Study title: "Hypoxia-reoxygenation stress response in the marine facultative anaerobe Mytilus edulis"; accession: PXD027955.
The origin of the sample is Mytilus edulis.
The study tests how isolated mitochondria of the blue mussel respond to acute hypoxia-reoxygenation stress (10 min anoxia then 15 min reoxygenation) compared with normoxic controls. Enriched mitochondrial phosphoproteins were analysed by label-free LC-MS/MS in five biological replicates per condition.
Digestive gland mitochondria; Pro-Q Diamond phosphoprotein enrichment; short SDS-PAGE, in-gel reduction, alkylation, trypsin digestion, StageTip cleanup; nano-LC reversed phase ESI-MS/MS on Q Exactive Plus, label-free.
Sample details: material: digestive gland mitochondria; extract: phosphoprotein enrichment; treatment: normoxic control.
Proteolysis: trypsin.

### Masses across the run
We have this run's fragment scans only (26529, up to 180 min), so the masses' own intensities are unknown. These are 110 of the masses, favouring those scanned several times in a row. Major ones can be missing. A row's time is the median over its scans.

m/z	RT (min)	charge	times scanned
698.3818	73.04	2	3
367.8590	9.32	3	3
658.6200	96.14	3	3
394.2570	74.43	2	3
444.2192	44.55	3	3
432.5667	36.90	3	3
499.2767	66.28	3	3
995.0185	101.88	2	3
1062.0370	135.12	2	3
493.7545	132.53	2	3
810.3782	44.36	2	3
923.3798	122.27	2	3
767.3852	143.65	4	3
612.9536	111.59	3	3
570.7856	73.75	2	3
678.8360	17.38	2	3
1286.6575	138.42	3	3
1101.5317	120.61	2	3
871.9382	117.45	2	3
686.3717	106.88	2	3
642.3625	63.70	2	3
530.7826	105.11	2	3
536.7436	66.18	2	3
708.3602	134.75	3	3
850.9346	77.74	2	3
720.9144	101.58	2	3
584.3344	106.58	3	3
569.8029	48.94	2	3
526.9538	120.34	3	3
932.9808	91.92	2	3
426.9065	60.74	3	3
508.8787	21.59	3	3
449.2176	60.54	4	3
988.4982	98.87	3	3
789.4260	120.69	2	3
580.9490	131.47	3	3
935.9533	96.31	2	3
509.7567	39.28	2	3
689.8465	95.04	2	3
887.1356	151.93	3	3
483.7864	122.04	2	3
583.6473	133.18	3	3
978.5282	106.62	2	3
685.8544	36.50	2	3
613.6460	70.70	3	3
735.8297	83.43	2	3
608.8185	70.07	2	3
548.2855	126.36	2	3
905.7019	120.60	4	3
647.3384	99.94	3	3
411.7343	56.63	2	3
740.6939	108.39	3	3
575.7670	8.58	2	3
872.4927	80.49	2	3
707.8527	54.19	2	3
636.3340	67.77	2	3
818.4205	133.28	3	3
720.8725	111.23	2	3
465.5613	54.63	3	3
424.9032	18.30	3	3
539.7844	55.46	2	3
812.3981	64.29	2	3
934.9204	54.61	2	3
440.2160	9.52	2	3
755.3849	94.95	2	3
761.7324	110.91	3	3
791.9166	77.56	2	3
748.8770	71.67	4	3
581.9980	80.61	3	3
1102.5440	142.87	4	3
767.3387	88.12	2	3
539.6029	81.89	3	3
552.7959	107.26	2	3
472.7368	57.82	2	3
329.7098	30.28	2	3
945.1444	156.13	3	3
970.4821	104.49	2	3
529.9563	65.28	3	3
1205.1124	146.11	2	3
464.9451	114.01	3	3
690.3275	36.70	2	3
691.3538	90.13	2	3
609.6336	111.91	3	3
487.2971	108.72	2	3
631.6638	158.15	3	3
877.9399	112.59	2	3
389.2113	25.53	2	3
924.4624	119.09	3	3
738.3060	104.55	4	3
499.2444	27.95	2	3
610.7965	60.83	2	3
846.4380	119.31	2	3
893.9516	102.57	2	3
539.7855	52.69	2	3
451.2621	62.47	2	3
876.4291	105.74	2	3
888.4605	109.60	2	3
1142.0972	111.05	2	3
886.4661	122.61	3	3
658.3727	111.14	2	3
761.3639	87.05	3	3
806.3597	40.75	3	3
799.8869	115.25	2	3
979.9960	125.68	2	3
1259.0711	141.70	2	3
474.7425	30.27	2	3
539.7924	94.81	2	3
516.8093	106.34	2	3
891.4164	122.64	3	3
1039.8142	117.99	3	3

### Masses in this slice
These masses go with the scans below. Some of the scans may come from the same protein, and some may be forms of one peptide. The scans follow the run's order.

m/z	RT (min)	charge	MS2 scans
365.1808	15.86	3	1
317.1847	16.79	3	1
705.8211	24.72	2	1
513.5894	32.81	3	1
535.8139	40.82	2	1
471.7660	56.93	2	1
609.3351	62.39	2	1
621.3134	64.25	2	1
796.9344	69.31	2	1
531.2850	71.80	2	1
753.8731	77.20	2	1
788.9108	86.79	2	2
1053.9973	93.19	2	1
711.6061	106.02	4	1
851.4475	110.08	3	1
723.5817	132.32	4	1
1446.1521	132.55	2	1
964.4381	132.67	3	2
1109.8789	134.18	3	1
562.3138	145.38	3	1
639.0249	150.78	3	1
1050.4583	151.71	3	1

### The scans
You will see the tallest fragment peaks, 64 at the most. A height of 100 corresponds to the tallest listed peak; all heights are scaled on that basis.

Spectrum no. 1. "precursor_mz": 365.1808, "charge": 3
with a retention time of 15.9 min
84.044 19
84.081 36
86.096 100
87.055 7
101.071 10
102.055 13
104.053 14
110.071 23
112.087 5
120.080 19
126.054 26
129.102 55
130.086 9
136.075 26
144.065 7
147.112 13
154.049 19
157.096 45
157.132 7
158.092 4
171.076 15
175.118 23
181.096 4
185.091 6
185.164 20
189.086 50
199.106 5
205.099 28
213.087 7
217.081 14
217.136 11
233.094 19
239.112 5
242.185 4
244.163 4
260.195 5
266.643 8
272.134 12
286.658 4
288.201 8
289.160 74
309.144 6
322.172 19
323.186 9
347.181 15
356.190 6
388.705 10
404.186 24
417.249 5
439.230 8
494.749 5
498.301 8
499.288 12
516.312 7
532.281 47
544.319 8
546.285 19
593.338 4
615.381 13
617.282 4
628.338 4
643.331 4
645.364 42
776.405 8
Ion assignments: {"y1": 175.118, "y2": 289.160, "y3": 404.186, "y4": 532.281, "y4(2+)": 266.643, "y5": 645.364, "y5(2+)": 323.186, "y6": 776.405, "y6(2+)": 388.705, "y7(2+)": 439.230, "b2": 217.081, "y1-NH3": 158.092, "y2-NH3": 272.134, "y5-NH3": 628.338, "y8-H2O(2+)": 494.749, "a2": 189.086, "internal-TM-CO": 205.099, "internal-TM": 233.094, "internal-IK": 242.185, "imm. E-H2O": 84.044, "imm. K-NH3": 84.081, "imm. L/I": 86.096, "imm. N": 87.055, "imm. E": 102.055, "imm. M": 104.053, "imm. R-NH3": 112.087}
Rank 1: SETMIKDNR
How sure: near certain, 99%
Close rivals: n/a

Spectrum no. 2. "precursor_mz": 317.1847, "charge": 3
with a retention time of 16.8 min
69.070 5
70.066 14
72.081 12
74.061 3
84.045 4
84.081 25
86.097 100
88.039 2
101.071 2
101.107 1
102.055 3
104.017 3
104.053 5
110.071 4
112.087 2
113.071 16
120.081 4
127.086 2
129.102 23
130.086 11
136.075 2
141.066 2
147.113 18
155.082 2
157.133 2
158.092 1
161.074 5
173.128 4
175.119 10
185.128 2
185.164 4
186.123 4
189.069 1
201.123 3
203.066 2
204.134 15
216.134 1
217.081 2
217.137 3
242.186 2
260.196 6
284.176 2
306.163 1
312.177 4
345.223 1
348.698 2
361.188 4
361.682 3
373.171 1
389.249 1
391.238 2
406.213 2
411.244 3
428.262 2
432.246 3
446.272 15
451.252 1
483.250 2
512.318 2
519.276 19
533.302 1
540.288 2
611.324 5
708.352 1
Ion assignments: {"y1": 147.113, "y1(2+)": 74.061, "y2": 260.196, "y3": 391.238, "y6": 708.352, "b2": 242.186, "y1-H2O": 129.102, "y1-NH3": 130.086, "imm. E-H2O": 84.045, "imm. K-NH3": 84.081, "imm. L/I": 86.097, "imm. K": 101.107, "imm. E": 102.055, "imm. M": 104.053}
Rank 1: LKSETMIK
How sure: very likely, 85%
Close rivals: anything else, long shot, 15%

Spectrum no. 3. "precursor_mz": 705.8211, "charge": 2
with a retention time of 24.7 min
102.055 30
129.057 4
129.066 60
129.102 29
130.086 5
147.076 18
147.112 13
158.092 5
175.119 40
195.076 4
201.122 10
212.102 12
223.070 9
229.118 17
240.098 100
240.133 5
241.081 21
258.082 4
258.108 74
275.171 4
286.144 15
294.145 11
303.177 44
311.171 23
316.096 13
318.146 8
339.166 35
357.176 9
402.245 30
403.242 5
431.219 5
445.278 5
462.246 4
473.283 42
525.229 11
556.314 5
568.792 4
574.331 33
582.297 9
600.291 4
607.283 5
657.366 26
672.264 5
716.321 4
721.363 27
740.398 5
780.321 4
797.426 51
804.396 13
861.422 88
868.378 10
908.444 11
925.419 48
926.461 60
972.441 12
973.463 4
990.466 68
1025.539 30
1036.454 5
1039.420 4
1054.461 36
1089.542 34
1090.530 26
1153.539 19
Ion assignments: {"y1": 175.119, "y2": 303.177, "y3": 402.245, "y4": 473.283, "y5": 574.331, "y6": 721.363, "y8": 925.419, "y9": 1054.461, "y10": 1153.539, "b2": 258.108, "b3": 357.176, "y1-NH3": 158.092, "y5-H2O": 556.314, "y6-CH4SO": 657.366, "y8-CH4SO": 861.422, "y9-CH4SO": 990.466, "y9-H2O": 1036.454, "b2-H2O": 240.098, "b2-NH3": 241.081, "b3-H2O": 339.166, "b5-H2O": 525.229, "b6-H2O": 672.264, "a1": 102.055, "internal-VE-CO": 201.122, "internal-VE": 229.118}
Rank 1: EQVEGM(+15.99)M(+15.99)TAVQR
How sure: near certain, 99%
Close rivals: n/a

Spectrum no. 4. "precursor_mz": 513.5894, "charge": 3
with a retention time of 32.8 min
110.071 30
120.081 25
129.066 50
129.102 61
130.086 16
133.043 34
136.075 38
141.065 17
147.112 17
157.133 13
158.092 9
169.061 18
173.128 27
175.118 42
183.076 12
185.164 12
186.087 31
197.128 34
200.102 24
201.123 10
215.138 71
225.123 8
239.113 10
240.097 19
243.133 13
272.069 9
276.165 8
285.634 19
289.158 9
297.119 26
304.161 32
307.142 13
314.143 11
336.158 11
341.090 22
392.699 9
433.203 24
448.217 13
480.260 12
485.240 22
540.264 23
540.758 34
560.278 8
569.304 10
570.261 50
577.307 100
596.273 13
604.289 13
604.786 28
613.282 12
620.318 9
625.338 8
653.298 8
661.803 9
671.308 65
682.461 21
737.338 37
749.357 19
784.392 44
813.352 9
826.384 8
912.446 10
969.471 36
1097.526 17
Ion assignments: {"y1": 175.118, "y2": 304.161, "y3": 433.203, "y4": 570.261, "y4(2+)": 285.634, "y5": 671.308, "y5(2+)": 336.158, "y6": 784.392, "y6(2+)": 392.699, "y7": 912.446, "y8": 969.471, "y8(2+)": 485.240, "y9": 1097.526, "b2": 243.133, "y1-NH3": 158.092, "y5-H2O": 653.298, "y7-NH3(2+)": 448.217, "y9-H2O(2+)": 540.264, "y9-NH3(2+)": 540.758, "y10-H2O(2+)": 604.289, "y10-NH3(2+)": 604.786, "b2-H2O": 225.123, "a2": 215.138, "internal-QG": 186.087, "internal-AQ": 200.102, "internal-TH": 239.113, "internal-QQG": 314.143, "imm. H": 110.071}
Rank 1: ELAQQGQLTHEER
How sure: near certain, 99%
Close rivals: n/a

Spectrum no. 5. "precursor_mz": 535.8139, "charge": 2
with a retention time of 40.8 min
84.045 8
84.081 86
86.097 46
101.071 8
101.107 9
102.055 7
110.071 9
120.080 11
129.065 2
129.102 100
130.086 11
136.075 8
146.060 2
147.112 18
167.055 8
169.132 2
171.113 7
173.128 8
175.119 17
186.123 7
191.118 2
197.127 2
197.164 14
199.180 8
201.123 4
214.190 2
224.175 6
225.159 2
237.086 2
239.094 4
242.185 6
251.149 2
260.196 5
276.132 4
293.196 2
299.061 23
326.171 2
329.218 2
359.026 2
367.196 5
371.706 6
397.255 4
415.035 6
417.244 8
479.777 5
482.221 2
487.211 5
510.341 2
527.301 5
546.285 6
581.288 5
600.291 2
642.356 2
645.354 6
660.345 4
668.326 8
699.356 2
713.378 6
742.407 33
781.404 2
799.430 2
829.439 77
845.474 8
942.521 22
Ion assignments: {"y1": 175.119, "y3": 417.244, "y4": 546.285, "y5": 645.354, "y6": 742.407, "y6(2+)": 371.706, "y7": 829.439, "y8": 942.521, "b2": 242.185, "b3": 329.218, "b2-H2O": 224.175, "b2-NH3": 225.159, "a1": 101.107, "a2": 214.190, "parent-NH3(2+)": 527.301, "internal-PVE": 326.171, "imm. E-H2O": 84.045, "imm. K-NH3": 84.081, "imm. L/I": 86.097, "imm. E": 102.055}
Rank 1: KISPVELER
How sure: near certain, 99%
Close rivals: n/a

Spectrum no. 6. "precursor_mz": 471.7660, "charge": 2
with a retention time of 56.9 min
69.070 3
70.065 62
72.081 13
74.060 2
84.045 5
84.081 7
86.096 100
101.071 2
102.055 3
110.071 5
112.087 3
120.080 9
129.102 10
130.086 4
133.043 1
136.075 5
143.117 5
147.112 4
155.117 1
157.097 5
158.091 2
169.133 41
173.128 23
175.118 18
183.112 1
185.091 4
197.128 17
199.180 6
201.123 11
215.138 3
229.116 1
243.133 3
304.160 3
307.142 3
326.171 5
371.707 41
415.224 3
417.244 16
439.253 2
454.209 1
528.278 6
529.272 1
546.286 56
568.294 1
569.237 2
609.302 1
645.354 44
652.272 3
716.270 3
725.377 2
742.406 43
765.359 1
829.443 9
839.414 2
Relative to scan 5, this peptide measures about 128.10 Da lighter. Shared peaks include scan 5's y1, y3, y4, y5, y6, y6(2+) and y7. Shifted by that mass: scan 5's b3 to 201.123 (b2 here).
Ion assignments: {"y1": 175.118, "y2": 304.160, "y3": 417.244, "y4": 546.286, "y5": 645.354, "y6": 742.406, "y6(2+)": 371.707, "y7": 829.443, "y7(2+)": 415.224, "b2": 201.123, "y1-NH3": 158.091, "y4-H2O": 528.278, "y6-NH3": 725.377, "b2-H2O": 183.112, "a2": 173.128, "internal-SP-CO": 157.097, "internal-PV-CO": 169.133, "internal-SP": 185.091, "internal-PV": 197.128, "internal-EL-CO": 215.138, "internal-VE": 229.116, "internal-EL": 243.133, "internal-PVE": 326.171, "internal-PVEL": 439.253, "internal-PVELE": 568.294, "imm. P": 70.065, "imm. V": 72.081, "imm. E-H2O": 84.045, "imm. L/I": 86.096, "imm. E": 102.055, "imm. R-NH3": 112.087}
Rank 1: ISPVELER
How sure: near certain, 99%
Close rivals: n/a

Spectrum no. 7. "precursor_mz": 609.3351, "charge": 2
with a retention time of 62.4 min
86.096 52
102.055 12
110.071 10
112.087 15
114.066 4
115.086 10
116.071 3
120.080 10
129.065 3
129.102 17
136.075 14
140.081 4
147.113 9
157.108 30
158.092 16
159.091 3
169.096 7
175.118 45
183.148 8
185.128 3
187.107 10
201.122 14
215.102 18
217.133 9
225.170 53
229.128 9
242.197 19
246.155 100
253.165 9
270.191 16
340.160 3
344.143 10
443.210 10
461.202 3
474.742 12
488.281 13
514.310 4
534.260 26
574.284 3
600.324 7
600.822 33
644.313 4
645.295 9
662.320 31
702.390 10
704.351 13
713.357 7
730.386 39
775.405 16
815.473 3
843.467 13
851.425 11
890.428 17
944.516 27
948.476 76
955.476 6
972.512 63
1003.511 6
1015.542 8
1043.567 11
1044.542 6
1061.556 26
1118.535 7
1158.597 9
Ion assignments: {"y1": 175.118, "y2": 246.155, "y4": 488.281, "y6": 704.351, "y7": 851.425, "y8": 948.476, "y8(2+)": 474.742, "y9": 1061.556, "b2": 270.191, "b4": 514.310, "b6": 730.386, "b7": 843.467, "b8": 972.512, "y1-H2O": 157.108, "y1-NH3": 158.092, "y2-NH3": 229.128, "y9-NH3": 1044.542, "b2-NH3": 253.165, "b6-NH3": 713.357, "b8-NH3": 955.476, "a2": 242.197, "a6": 702.390, "a7": 815.473, "a8": 944.516, "parent-H2O(2+)": 600.324, "parent-NH3(2+)": 600.822, "internal-EIEA": 443.210, "internal-PFSE": 461.202, "internal-PFSEI": 574.284, "imm. L/I": 86.096, "imm. E": 102.055, "imm. R-NH3": 112.087, "imm. F": 120.080}
Rank 1: RIPFSEIEAR
How sure: near certain, 99%
Close rivals: n/a

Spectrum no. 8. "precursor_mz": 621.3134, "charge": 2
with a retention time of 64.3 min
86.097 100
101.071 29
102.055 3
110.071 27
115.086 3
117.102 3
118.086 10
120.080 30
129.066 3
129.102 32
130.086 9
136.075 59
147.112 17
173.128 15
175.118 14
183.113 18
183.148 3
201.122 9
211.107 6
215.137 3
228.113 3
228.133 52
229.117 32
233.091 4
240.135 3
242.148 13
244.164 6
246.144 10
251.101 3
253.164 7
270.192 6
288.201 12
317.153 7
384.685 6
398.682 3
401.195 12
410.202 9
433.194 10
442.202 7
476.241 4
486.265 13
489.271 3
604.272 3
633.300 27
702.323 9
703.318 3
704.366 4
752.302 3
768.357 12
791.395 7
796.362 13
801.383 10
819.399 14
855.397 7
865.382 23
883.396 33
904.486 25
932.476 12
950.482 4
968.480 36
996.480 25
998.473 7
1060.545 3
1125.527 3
Ion assignments: {"y1": 118.086, "y2": 246.144, "b2": 270.192, "b4": 486.265, "b5": 633.300, "b5(2+)": 317.153, "b6": 796.362, "b6(2+)": 398.682, "b7": 883.396, "b7(2+)": 442.202, "b8": 996.480, "y2-H2O": 228.133, "y2-NH3": 229.117, "b2-NH3": 253.164, "b7-CH4SO": 819.399, "b7-H2O": 865.382, "b7-H2O(2+)": 433.194, "b8-CH4SO": 932.476, "b9-CH4SO": 1060.545, "a7": 855.397, "a8": 968.480, "internal-SL-CO": 173.128, "internal-SL-H2O": 183.113, "internal-SL": 201.122, "internal-YS-H2O": 233.091, "internal-LQ": 242.148, "internal-YS": 251.101, "imm. L/I": 86.097, "imm. Q": 101.071, "imm. E": 102.055, "imm. Y": 136.075}
Rank 1: LRSEM(+15.99)YSLQV
How sure: near certain, 99%
Close rivals: n/a

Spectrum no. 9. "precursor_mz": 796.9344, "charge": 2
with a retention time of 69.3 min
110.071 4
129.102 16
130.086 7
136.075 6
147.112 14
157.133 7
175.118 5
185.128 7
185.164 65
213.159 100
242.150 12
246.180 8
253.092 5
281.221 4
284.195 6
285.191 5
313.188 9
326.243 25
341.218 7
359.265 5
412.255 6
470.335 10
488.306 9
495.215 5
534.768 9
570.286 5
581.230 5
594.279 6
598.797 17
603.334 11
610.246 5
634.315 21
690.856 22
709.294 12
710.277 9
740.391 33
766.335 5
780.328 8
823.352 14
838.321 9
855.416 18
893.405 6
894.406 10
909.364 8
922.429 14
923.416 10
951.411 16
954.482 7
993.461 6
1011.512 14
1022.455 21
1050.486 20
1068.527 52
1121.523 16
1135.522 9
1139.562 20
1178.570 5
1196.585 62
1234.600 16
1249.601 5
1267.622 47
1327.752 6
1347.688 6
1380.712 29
Ion assignments: {"y1": 147.112, "y2": 246.180, "y3": 359.265, "y4": 488.306, "y5": 603.334, "y6": 740.391, "y7": 855.416, "y8": 954.482, "y9": 1011.512, "y10": 1068.527, "y10(2+)": 534.768, "y11": 1139.562, "y11(2+)": 570.286, "y12": 1196.585, "y12(2+)": 598.797, "y13": 1267.622, "y13(2+)": 634.315, "y14": 1380.712, "y14(2+)": 690.856, "b2": 213.159, "b3": 326.243, "b13": 1234.600, "b14": 1347.688, "y1-H2O": 129.102, "y1-NH3": 130.086, "y12-H2O": 1178.570, "a2": 185.164, "internal-LA-CO": 157.133, "internal-LA": 185.128, "internal-LAG": 242.150, "internal-DH": 253.092, "internal-VLA": 284.195, "internal-LAGA": 313.188, "internal-VLAG": 341.218, "internal-HDEL": 495.215, "imm. H": 110.071}
Rank 1: IVLAGAGGVDHDELVK
How sure: near certain, 99%
Close rivals: n/a

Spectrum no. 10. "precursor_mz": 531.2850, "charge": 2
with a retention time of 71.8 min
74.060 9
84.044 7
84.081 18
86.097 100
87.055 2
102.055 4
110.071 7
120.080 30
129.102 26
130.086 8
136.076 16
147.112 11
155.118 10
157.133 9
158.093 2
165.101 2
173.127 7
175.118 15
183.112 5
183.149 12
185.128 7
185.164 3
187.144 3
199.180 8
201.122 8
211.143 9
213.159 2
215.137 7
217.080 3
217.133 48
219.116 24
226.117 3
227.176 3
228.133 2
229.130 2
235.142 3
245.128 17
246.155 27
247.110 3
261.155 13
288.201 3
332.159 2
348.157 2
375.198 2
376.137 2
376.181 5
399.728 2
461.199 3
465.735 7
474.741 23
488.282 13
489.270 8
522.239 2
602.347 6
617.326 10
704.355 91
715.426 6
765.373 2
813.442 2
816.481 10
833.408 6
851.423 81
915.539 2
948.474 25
Compared with scan 7, the neutral mass is about 156.10 Da lighter. Shared peaks include that scan's y1, y2, y4, y6, y7, y8 and y8(2+).
Ion assignments: {"y1": 175.118, "y2": 246.155, "y3": 375.198, "y4": 488.282, "y5": 617.326, "y6": 704.355, "y7": 851.423, "y8": 948.474, "y8(2+)": 474.741, "b2": 211.143, "y1-NH3": 158.093, "y2-NH3": 229.130, "y7-H2O": 833.408, "y8-H2O(2+)": 465.735, "a2": 183.149, "internal-SE": 217.080, "internal-PF-CO": 217.133, "internal-PF": 245.128, "internal-PFS": 332.159, "internal-PFSE": 461.199, "imm. E-H2O": 84.044, "imm. L/I": 86.097, "imm. E": 102.055, "imm. F": 120.080}
Rank 1: IPFSEIEAR
How sure: near certain, 99%
Close rivals: n/a

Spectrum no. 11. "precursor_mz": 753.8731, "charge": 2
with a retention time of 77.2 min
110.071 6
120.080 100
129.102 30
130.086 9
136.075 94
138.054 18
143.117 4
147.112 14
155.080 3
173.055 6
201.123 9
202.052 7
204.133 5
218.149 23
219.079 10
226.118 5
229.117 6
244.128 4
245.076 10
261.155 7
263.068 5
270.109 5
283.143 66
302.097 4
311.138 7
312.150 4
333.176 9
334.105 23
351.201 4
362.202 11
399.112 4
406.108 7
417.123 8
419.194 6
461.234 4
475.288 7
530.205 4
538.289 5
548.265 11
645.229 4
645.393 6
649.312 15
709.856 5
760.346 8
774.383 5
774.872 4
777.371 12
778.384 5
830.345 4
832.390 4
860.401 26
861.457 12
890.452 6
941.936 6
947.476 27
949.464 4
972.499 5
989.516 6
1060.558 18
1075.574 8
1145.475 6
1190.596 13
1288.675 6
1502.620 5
Ion assignments: {"y1": 147.112, "y2": 204.133, "y3": 261.155, "y4": 362.202, "y5": 475.288, "y7": 645.393, "y9": 861.457, "y10": 989.516, "y11": 1060.558, "y13": 1288.675, "b2": 219.079, "b3": 334.105, "y1-H2O": 129.102, "y1-NH3": 130.086, "y3-NH3": 244.128, "y10-NH3": 972.499, "b2-CH4SO": 155.080, "b3-CH4SO": 270.109}
Rank 1: AM(+15.99)DIAQSEGLLTGGK
How sure: near certain, 99%
Close rivals: n/a

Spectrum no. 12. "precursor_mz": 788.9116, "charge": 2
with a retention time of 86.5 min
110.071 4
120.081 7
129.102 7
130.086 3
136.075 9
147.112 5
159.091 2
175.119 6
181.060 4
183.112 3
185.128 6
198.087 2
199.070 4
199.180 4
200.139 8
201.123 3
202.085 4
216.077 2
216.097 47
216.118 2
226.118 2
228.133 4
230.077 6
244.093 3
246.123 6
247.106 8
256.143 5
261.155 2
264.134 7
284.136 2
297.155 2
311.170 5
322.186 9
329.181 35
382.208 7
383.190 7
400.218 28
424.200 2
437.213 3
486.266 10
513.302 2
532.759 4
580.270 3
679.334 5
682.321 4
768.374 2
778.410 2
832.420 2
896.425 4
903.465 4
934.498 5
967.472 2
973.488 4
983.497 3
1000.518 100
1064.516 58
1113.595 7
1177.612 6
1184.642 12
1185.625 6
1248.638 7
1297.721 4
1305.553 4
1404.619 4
Ion assignments: {"y1": 175.119, "y2": 322.186, "y6": 768.374, "y7": 896.425, "y8": 967.472, "y9": 1064.516, "y9(2+)": 532.759, "y10": 1177.612, "y11": 1248.638, "b2": 216.097, "b3": 329.181, "b4": 400.218, "b5": 513.302, "y8-CH4SO": 903.465, "y9-CH4SO": 1000.518, "y11-CH4SO": 1184.642, "y12-CH4SO": 1297.721, "b2-H2O": 198.087, "b2-NH3": 199.070, "b3-H2O": 311.170, "b4-H2O": 382.208, "b4-NH3": 383.190, "internal-IA": 185.128, "internal-PAQ": 297.155, "imm. F": 120.081}
Rank 1: SQIAIPAQGM(+15.99)IEFR
How sure: near certain, 99%
Close rivals: n/a

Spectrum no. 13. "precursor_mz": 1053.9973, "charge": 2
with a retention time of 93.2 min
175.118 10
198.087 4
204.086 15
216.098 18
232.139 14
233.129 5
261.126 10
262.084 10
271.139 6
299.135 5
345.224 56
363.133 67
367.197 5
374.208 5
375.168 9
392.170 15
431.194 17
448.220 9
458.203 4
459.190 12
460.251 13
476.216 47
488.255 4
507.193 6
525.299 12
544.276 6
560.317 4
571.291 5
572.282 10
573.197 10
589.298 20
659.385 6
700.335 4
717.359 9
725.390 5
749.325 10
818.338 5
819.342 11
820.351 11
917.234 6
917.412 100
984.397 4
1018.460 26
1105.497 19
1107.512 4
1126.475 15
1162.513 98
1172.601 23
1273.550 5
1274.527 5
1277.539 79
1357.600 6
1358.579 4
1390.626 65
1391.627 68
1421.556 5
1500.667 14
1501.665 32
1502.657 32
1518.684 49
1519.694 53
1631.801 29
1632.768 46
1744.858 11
Ion assignments: {"y1": 175.118, "y2": 232.139, "y3": 345.224, "y4": 460.251, "y6": 749.325, "y7": 820.351, "y8": 917.412, "y9": 1018.460, "y10": 1105.497, "y11": 1162.513, "y12": 1277.539, "y13": 1390.626, "y16": 1744.858, "b2": 216.098, "b3": 363.133, "b4": 476.216, "b5": 589.298, "b6": 717.359, "b14": 1518.684, "b2-H2O": 198.087, "b3-CH4SO": 299.135, "b4-H2O": 458.203, "b4-NH3": 459.190, "b5-CH4SO": 525.299, "b5-H2O": 571.291, "b6-NH3": 700.335, "b14-H2O": 1500.667, "b14-NH3": 1501.665, "a4": 448.220, "internal-M(+15.99)L-CO": 233.129, "internal-M(+15.99)L": 261.126, "internal-NM(+15.99)": 262.084, "internal-M(+15.99)LL": 374.208, "internal-NM(+15.99)L": 375.168, "internal-NM(+15.99)LL": 488.255, "internal-PAC(+57.02)ED": 573.197, "y13 13C": 1391.627, "b14-NH3 13C": 1502.657, "b14 13C": 1519.694}
Rank 1: TNM(+15.99)LLQLDGSTPAC(+57.02)EDIGR
How sure: near certain, 99%
Close rivals: n/a

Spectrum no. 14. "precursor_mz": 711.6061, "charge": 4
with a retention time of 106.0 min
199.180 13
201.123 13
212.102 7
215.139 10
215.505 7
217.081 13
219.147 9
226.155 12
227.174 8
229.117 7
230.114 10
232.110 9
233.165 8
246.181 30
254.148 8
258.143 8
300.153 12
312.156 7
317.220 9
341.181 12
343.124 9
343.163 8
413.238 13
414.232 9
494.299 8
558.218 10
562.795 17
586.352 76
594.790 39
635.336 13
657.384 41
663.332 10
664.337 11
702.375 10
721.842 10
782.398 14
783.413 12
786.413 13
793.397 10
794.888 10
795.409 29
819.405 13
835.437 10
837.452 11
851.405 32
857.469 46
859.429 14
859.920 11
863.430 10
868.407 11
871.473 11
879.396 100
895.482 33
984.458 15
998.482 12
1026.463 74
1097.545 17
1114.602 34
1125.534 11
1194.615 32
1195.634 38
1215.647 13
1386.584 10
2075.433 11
Ion assignments: {"y2": 246.181, "y5": 586.352, "y6": 657.384, "y8": 857.469, "y11": 1114.602, "y12": 1215.647, "y17(2+)": 859.429, "b5": 663.332, "b7": 879.396, "b8": 1026.463, "b9": 1125.534, "b18-H2O(2+)": 984.458, "a7": 851.405, "internal-LS": 201.123, "internal-TQ-H2O": 212.102, "internal-SE": 217.081, "internal-PK": 226.155, "internal-VE": 229.117, "internal-TQ": 230.114, "internal-GTV": 258.143, "internal-VAE": 300.153, "internal-PKD": 341.181, "b5 13C": 664.337}
Rank 1: FRDMLSEFVEGSTQTGTVAEAPKDVK picked at isotope +1
How sure: very likely, 90%
Close rivals: n/a

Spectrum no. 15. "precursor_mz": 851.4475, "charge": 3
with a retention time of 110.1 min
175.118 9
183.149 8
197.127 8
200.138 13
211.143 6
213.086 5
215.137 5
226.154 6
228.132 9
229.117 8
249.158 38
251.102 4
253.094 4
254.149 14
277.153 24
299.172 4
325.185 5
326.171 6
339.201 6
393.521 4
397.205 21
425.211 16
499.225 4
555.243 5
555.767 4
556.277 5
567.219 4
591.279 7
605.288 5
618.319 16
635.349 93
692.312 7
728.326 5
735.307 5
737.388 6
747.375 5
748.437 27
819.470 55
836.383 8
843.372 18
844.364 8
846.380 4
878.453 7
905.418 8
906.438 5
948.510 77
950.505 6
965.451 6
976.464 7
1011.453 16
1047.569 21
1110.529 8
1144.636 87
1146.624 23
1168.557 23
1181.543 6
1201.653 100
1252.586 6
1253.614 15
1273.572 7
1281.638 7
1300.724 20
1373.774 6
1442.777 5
Ion assignments: {"y1": 175.118, "y3": 425.211, "y5": 635.349, "y6": 748.437, "y7": 819.470, "y8": 948.510, "y9": 1047.569, "y10": 1144.636, "y11": 1201.653, "y12": 1300.724, "y14": 1442.777, "b2": 277.153, "b4": 555.243, "b6": 843.372, "b8": 1011.453, "b9": 1110.529, "b9(2+)": 555.767, "b10": 1181.543, "b10(2+)": 591.279, "b11": 1252.586, "y5-NH3": 618.319, "a2": 249.158, "internal-LP-CO": 183.149, "internal-PV": 197.127, "internal-LP": 211.143, "internal-AVG": 228.132, "internal-VE": 229.117, "internal-YS": 251.102, "internal-VGP": 254.149, "internal-AAVG": 299.172, "internal-AVGP": 325.185, "internal-PVE": 326.171, "internal-PAVA": 339.201, "internal-PVEA": 397.205, "internal-YDKC(+57.02)": 567.219}
Rank 1: YLYDKC(+57.02)PAVAAVGPVEALPIYSR
How sure: near certain, 99%
Close rivals: n/a

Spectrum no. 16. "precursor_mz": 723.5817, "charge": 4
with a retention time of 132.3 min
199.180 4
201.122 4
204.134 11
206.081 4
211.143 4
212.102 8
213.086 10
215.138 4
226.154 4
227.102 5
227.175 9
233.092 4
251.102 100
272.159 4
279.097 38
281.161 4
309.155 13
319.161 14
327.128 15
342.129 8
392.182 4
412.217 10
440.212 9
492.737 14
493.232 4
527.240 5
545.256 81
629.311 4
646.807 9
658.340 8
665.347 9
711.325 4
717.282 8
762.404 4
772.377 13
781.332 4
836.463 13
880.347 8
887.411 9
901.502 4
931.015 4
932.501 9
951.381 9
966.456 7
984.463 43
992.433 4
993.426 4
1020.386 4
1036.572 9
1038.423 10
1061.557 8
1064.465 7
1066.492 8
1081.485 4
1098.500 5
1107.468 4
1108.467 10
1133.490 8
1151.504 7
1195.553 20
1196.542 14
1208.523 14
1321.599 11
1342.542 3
Ion assignments: {"y2": 204.134, "y3": 319.161, "y5": 545.256, "y6": 658.340, "y7": 772.377, "y8": 887.411, "y9": 984.463, "y9(2+)": 492.737, "y10": 1098.500, "y11": 1195.553, "y12(2+)": 646.807, "b2": 279.097, "b3": 392.182, "b4": 493.232, "b9": 1108.467, "b11": 1342.542, "y5-H2O": 527.240, "y9-H2O": 966.456, "y10-NH3": 1081.485, "a2": 251.102, "internal-SL": 201.122, "internal-LP": 211.143, "internal-PN": 212.102, "internal-PD": 213.086, "internal-LT": 215.138, "internal-PE": 227.102, "internal-ASL": 272.159, "internal-PPN": 309.155, "internal-NPD": 327.128, "internal-PED": 342.129, "internal-PDNL": 440.212}
Rank 1: DYLTDFSEHYASLGPPNPDNLPEDGK
How sure: near certain, 99%
Close rivals: n/a

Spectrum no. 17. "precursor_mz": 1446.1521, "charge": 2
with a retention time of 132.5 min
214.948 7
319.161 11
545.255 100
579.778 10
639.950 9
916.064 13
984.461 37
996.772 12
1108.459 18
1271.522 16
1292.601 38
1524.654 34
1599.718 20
Same neutral mass as scan 16, at another charge and at about the same time. The peaks in common include scan 16's b9, y3, y5 and y9.
Ion assignments: {"y3": 319.161, "y5": 545.255, "y9": 984.461, "y12": 1292.601, "b9": 1108.459, "b10": 1271.522, "b14": 1599.718, "b13-H2O": 1524.654}
Rank 1: DYLTDFSEHYASLGPPNPDNLPEDGK
How sure: toss-up, 60%
Close rivals: anything else, toss-up, 40%

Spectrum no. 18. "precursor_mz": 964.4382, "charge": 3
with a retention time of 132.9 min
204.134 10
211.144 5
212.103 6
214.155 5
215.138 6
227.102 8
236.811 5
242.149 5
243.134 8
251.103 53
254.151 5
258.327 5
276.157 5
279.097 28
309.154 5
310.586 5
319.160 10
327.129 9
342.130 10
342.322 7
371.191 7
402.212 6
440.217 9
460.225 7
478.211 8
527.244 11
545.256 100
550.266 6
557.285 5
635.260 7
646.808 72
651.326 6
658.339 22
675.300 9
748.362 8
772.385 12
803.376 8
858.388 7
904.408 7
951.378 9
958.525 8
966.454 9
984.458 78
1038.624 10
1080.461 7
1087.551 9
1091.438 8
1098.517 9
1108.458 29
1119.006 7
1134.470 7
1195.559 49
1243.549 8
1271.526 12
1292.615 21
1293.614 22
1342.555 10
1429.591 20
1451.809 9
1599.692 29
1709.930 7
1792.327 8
The same neutral mass as scan 16, at another charge. Shared peaks include that scan's y3, y5, y6, y7, y9, y10, y11 and y12(2+).
Ion assignments: {"y2": 204.134, "y3": 319.160, "y5": 545.256, "y6": 658.339, "y7": 772.385, "y9": 984.458, "y10": 1098.517, "y11": 1195.559, "y12": 1292.615, "y12(2+)": 646.808, "b2": 279.097, "b9": 1108.458, "b10": 1271.526, "b11": 1342.555, "b12": 1429.591, "b14": 1599.692, "y5-H2O": 527.244, "y9-H2O": 966.454, "a2": 251.103, "a9": 1080.461, "internal-LP": 211.144, "internal-PN": 212.103, "internal-LT": 215.138, "internal-PE": 227.102, "internal-PPN": 309.154, "internal-NPD": 327.129, "internal-PED": 342.130, "y12 13C": 1293.614}
Rank 1: DYLTDFSEHYASLGPPNPDNLPEDGK
How sure: near certain, 99%
Close rivals: n/a

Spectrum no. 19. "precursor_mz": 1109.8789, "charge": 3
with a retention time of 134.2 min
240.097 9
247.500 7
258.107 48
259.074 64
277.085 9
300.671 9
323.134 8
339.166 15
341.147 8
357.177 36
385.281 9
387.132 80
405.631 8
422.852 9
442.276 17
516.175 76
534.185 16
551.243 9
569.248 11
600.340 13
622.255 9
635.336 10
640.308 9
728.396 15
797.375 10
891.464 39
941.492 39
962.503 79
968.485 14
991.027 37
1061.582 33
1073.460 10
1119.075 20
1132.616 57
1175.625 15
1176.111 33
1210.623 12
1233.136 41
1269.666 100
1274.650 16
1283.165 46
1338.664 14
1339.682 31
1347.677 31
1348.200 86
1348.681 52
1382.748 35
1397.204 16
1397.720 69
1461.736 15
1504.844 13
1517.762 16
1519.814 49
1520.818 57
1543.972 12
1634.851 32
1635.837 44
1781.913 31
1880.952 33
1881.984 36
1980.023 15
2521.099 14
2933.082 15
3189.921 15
Ion assignments: {"y4": 442.276, "y6": 600.340, "y6(2+)": 300.671, "y7": 728.396, "y8": 891.464, "y9": 962.503, "y10": 1061.582, "y11": 1132.616, "y12": 1269.666, "y12(2+)": 635.336, "y13": 1382.748, "y14": 1519.814, "y15": 1634.851, "y16": 1781.913, "y17": 1880.952, "y18": 1980.023, "y20(2+)": 1119.075, "y21(2+)": 1175.625, "y23(2+)": 1283.165, "y24(2+)": 1347.677, "y25(2+)": 1397.204, "y26(2+)": 1461.736, "b2": 277.085, "b4": 534.185, "y23-NH3(2+)": 1274.650, "y24-H2O(2+)": 1338.664, "b2-H2O": 259.074, "b3-CH4SO": 341.147, "b3-H2O": 387.132, "b4-H2O": 516.175, "b9-NH3": 1073.460, "internal-QE-H2O": 240.097, "internal-QE": 258.107, "internal-QEV-H2O": 339.166, "internal-QEV": 357.177, "y14 13C": 1520.818}
Rank 1: EM(+15.99)QEVETNLQEVVFDHLHAVAYQGTPLGR picked at isotope +1
How sure: near certain, 99%
Close rivals: n/a

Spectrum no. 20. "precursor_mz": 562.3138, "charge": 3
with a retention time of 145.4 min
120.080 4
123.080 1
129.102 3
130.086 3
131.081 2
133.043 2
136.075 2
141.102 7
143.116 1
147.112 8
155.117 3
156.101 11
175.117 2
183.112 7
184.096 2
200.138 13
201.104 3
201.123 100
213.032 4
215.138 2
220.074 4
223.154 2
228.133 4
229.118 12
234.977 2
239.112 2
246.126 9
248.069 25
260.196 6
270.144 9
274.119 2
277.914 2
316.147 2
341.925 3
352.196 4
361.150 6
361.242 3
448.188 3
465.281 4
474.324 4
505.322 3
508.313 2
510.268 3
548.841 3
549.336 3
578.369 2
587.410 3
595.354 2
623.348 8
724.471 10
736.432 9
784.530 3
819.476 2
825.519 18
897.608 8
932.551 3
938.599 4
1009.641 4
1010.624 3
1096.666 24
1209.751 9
Ion assignments: {"y1": 147.112, "y2": 260.196, "y3": 361.242, "y4": 474.324, "y5": 587.410, "y6": 724.471, "y7": 825.519, "y8": 938.599, "y9": 1009.641, "y9(2+)": 505.322, "y10": 1096.666, "y10(2+)": 548.841, "y11": 1209.751, "b2": 229.118, "b3": 316.147, "y1-H2O": 129.102, "y1-NH3": 130.086, "a2": 201.123, "internal-LT": 215.138, "internal-SC(+57.02)-CO": 220.074, "internal-TH": 239.112, "internal-C(+57.02)L-CO": 246.126, "internal-SC(+57.02)": 248.069, "internal-C(+57.02)L": 274.119, "internal-LTH": 352.196, "internal-ISC(+57.02)": 361.150, "internal-LTHL": 465.281, "imm. C(cam)": 133.043}
Rank 1: DISC(+57.02)LSALTHLLTLK
How sure: near certain, 99%
Close rivals: n/a

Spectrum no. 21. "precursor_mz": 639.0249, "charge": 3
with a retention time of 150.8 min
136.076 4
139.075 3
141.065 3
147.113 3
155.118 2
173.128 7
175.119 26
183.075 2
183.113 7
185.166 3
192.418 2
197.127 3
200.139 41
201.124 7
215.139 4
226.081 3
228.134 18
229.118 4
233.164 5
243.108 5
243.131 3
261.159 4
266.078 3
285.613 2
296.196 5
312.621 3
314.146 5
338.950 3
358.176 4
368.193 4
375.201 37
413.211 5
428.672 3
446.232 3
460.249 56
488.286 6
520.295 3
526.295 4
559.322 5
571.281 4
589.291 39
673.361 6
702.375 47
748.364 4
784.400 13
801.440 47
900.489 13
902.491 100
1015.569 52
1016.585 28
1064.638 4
Ion assignments: {"y1": 175.119, "y4": 460.249, "y5": 589.291, "y6": 702.375, "y8": 902.491, "y9": 1015.569, "b2": 228.134, "b3": 375.201, "b4": 488.286, "b5": 559.322, "b8": 900.489, "y5-H2O": 571.281, "b3-NH3": 358.176, "b7-NH3": 784.400, "a2": 200.139, "internal-TV-CO": 173.128, "internal-TV-H2O": 183.113, "internal-IT-H2O": 197.127, "internal-TV": 201.124, "internal-IT": 215.139, "internal-LD": 229.118, "internal-LF-CO": 233.164, "internal-QN": 243.108, "internal-IE": 243.131, "internal-LF": 261.159, "internal-AQN": 314.146, "internal-AQNV": 413.211}
Rank 1: NLFLAQNVITVIEGLDR
How sure: near certain, 99%
Close rivals: n/a

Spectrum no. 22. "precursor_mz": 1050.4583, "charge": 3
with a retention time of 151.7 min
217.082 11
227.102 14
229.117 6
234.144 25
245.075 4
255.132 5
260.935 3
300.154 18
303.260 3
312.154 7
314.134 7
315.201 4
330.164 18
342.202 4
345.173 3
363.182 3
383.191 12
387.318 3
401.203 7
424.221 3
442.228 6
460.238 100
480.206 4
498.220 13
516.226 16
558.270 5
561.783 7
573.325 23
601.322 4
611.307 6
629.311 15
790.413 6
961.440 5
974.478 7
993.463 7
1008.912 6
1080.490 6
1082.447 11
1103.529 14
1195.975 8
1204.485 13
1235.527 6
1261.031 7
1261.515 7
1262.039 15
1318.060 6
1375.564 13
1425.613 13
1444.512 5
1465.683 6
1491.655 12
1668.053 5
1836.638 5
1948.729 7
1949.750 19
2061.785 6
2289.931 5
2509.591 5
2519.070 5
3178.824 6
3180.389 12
Ion assignments: {"y2": 234.144, "y3": 363.182, "y4": 460.238, "y5": 573.325, "y9": 974.478, "y10": 1103.529, "y14": 1491.655, "y19(2+)": 1008.912, "y20(2+)": 1082.447, "y22(2+)": 1204.485, "y23(2+)": 1261.031, "y26(2+)": 1425.613, "b3": 300.154, "b4": 401.203, "b5": 516.226, "b6": 629.311, "y3-H2O": 345.173, "y4-H2O": 442.228, "y22-NH3(2+)": 1195.975, "b4-H2O": 383.191, "b5-H2O": 498.220, "b6-H2O": 611.307, "internal-TD": 217.082, "internal-PE": 227.102, "internal-DL": 229.117, "internal-DE": 245.075, "internal-LTD-H2O": 312.154, "internal-PES": 314.134, "internal-LTD": 330.164, "internal-DLL": 342.202}
Rank 1: DALTDLLDEFGTDDHGESDEGQSELPESK
How sure: near certain, 99%
Close rivals: n/a

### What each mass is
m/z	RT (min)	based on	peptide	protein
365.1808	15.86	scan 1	SETMIKDNR	PURA (A0A8S3SWU9)
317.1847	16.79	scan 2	LKSETMIK	PURA (A0A8S3SWU9)
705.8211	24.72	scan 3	EQVEGM(+15.99)M(+15.99)TAVQR	PMPCB (A0A8S3U3K4)
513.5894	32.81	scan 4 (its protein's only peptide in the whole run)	ELAQQGQLTHEER	Uncharacterized protein (A0A8S3PNA5) (rests on one peptide)
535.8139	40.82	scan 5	KISPVELER	PMPCB (A0A8S3U3K4)
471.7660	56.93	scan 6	ISPVELER	PMPCB (A0A8S3U3K4)
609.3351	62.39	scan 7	RIPFSEIEAR	PMPCB (A0A8S3U3K4)
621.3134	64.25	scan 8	LRSEM(+15.99)YSLQV	PMPCB (A0A8S3U3K4)
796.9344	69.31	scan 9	IVLAGAGGVDHDELVK	PMPCB (A0A8S3U3K4)
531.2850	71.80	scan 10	IPFSEIEAR	PMPCB (A0A8S3U3K4)
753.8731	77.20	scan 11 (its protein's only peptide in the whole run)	AM(+15.99)DIAQSEGLLTGGK	DNAJC25 (A0A8S3PXL5) (rests on one peptide)
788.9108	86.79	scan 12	SQIAIPAQGM(+15.99)IEFR	PURA (A0A8S3SWU9)
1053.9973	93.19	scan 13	TNM(+15.99)LLQLDGSTPAC(+57.02)EDIGR	PMPCB (A0A8S3U3K4)
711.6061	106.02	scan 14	FRDMLSEFVEGSTQTGTVAEAPKDVK picked at isotope +1	PURA (A0A8S3SWU9)
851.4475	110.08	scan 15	YLYDKC(+57.02)PAVAAVGPVEALPIYSR	PMPCB (A0A8S3U3K4)
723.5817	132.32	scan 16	DYLTDFSEHYASLGPPNPDNLPEDGK	PURA (A0A8S3SWU9)
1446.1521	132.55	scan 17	DYLTDFSEHYASLGPPNPDNLPEDGK (uncertain)	PURA (A0A8S3SWU9), if the peptide is right
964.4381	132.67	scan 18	DYLTDFSEHYASLGPPNPDNLPEDGK	PURA (A0A8S3SWU9)
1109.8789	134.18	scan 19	EM(+15.99)QEVETNLQEVVFDHLHAVAYQGTPLGR picked at isotope +1	PMPCB (A0A8S3U3K4)
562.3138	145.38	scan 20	DISC(+57.02)LSALTHLLTLK	Leucine-rich repeat-containing protein 23 (A0A8S3PZ95)
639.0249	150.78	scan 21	NLFLAQNVITVIEGLDR	Leucine-rich repeat-containing protein 23 (A0A8S3PZ95)
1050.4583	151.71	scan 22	DALTDLLDEFGTDDHGESDEGQSELPESK	PURA (A0A8S3SWU9)

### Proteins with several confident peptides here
- Scans 1, 2, 12, 14, 16, 18 and 22: 6 peptides of PURA (MEDL_38951, A0A8S3SWU9). These scans cover residues 74-110, 138-180 and 225-250 of its 253 residues. Scan 17 may belong here too.
- Scans 3, 5, 6, 7, 8, 9, 10, 13, 15 and 19: 10 peptides of PMPCB (MEDL_52818, A0A8S3U3K4). These scans cover residues 168-196, 226-241, 345-356, 365-373, 380-398, 406-415 and 431-463 of its 463 residues.
- Scans 20 and 21: 2 peptides of Leucine-rich repeat-containing protein 23 (MEDL_4907, A0A8S3PZ95). These scans cover residues 111-125 and 210-226 of its 338 residues.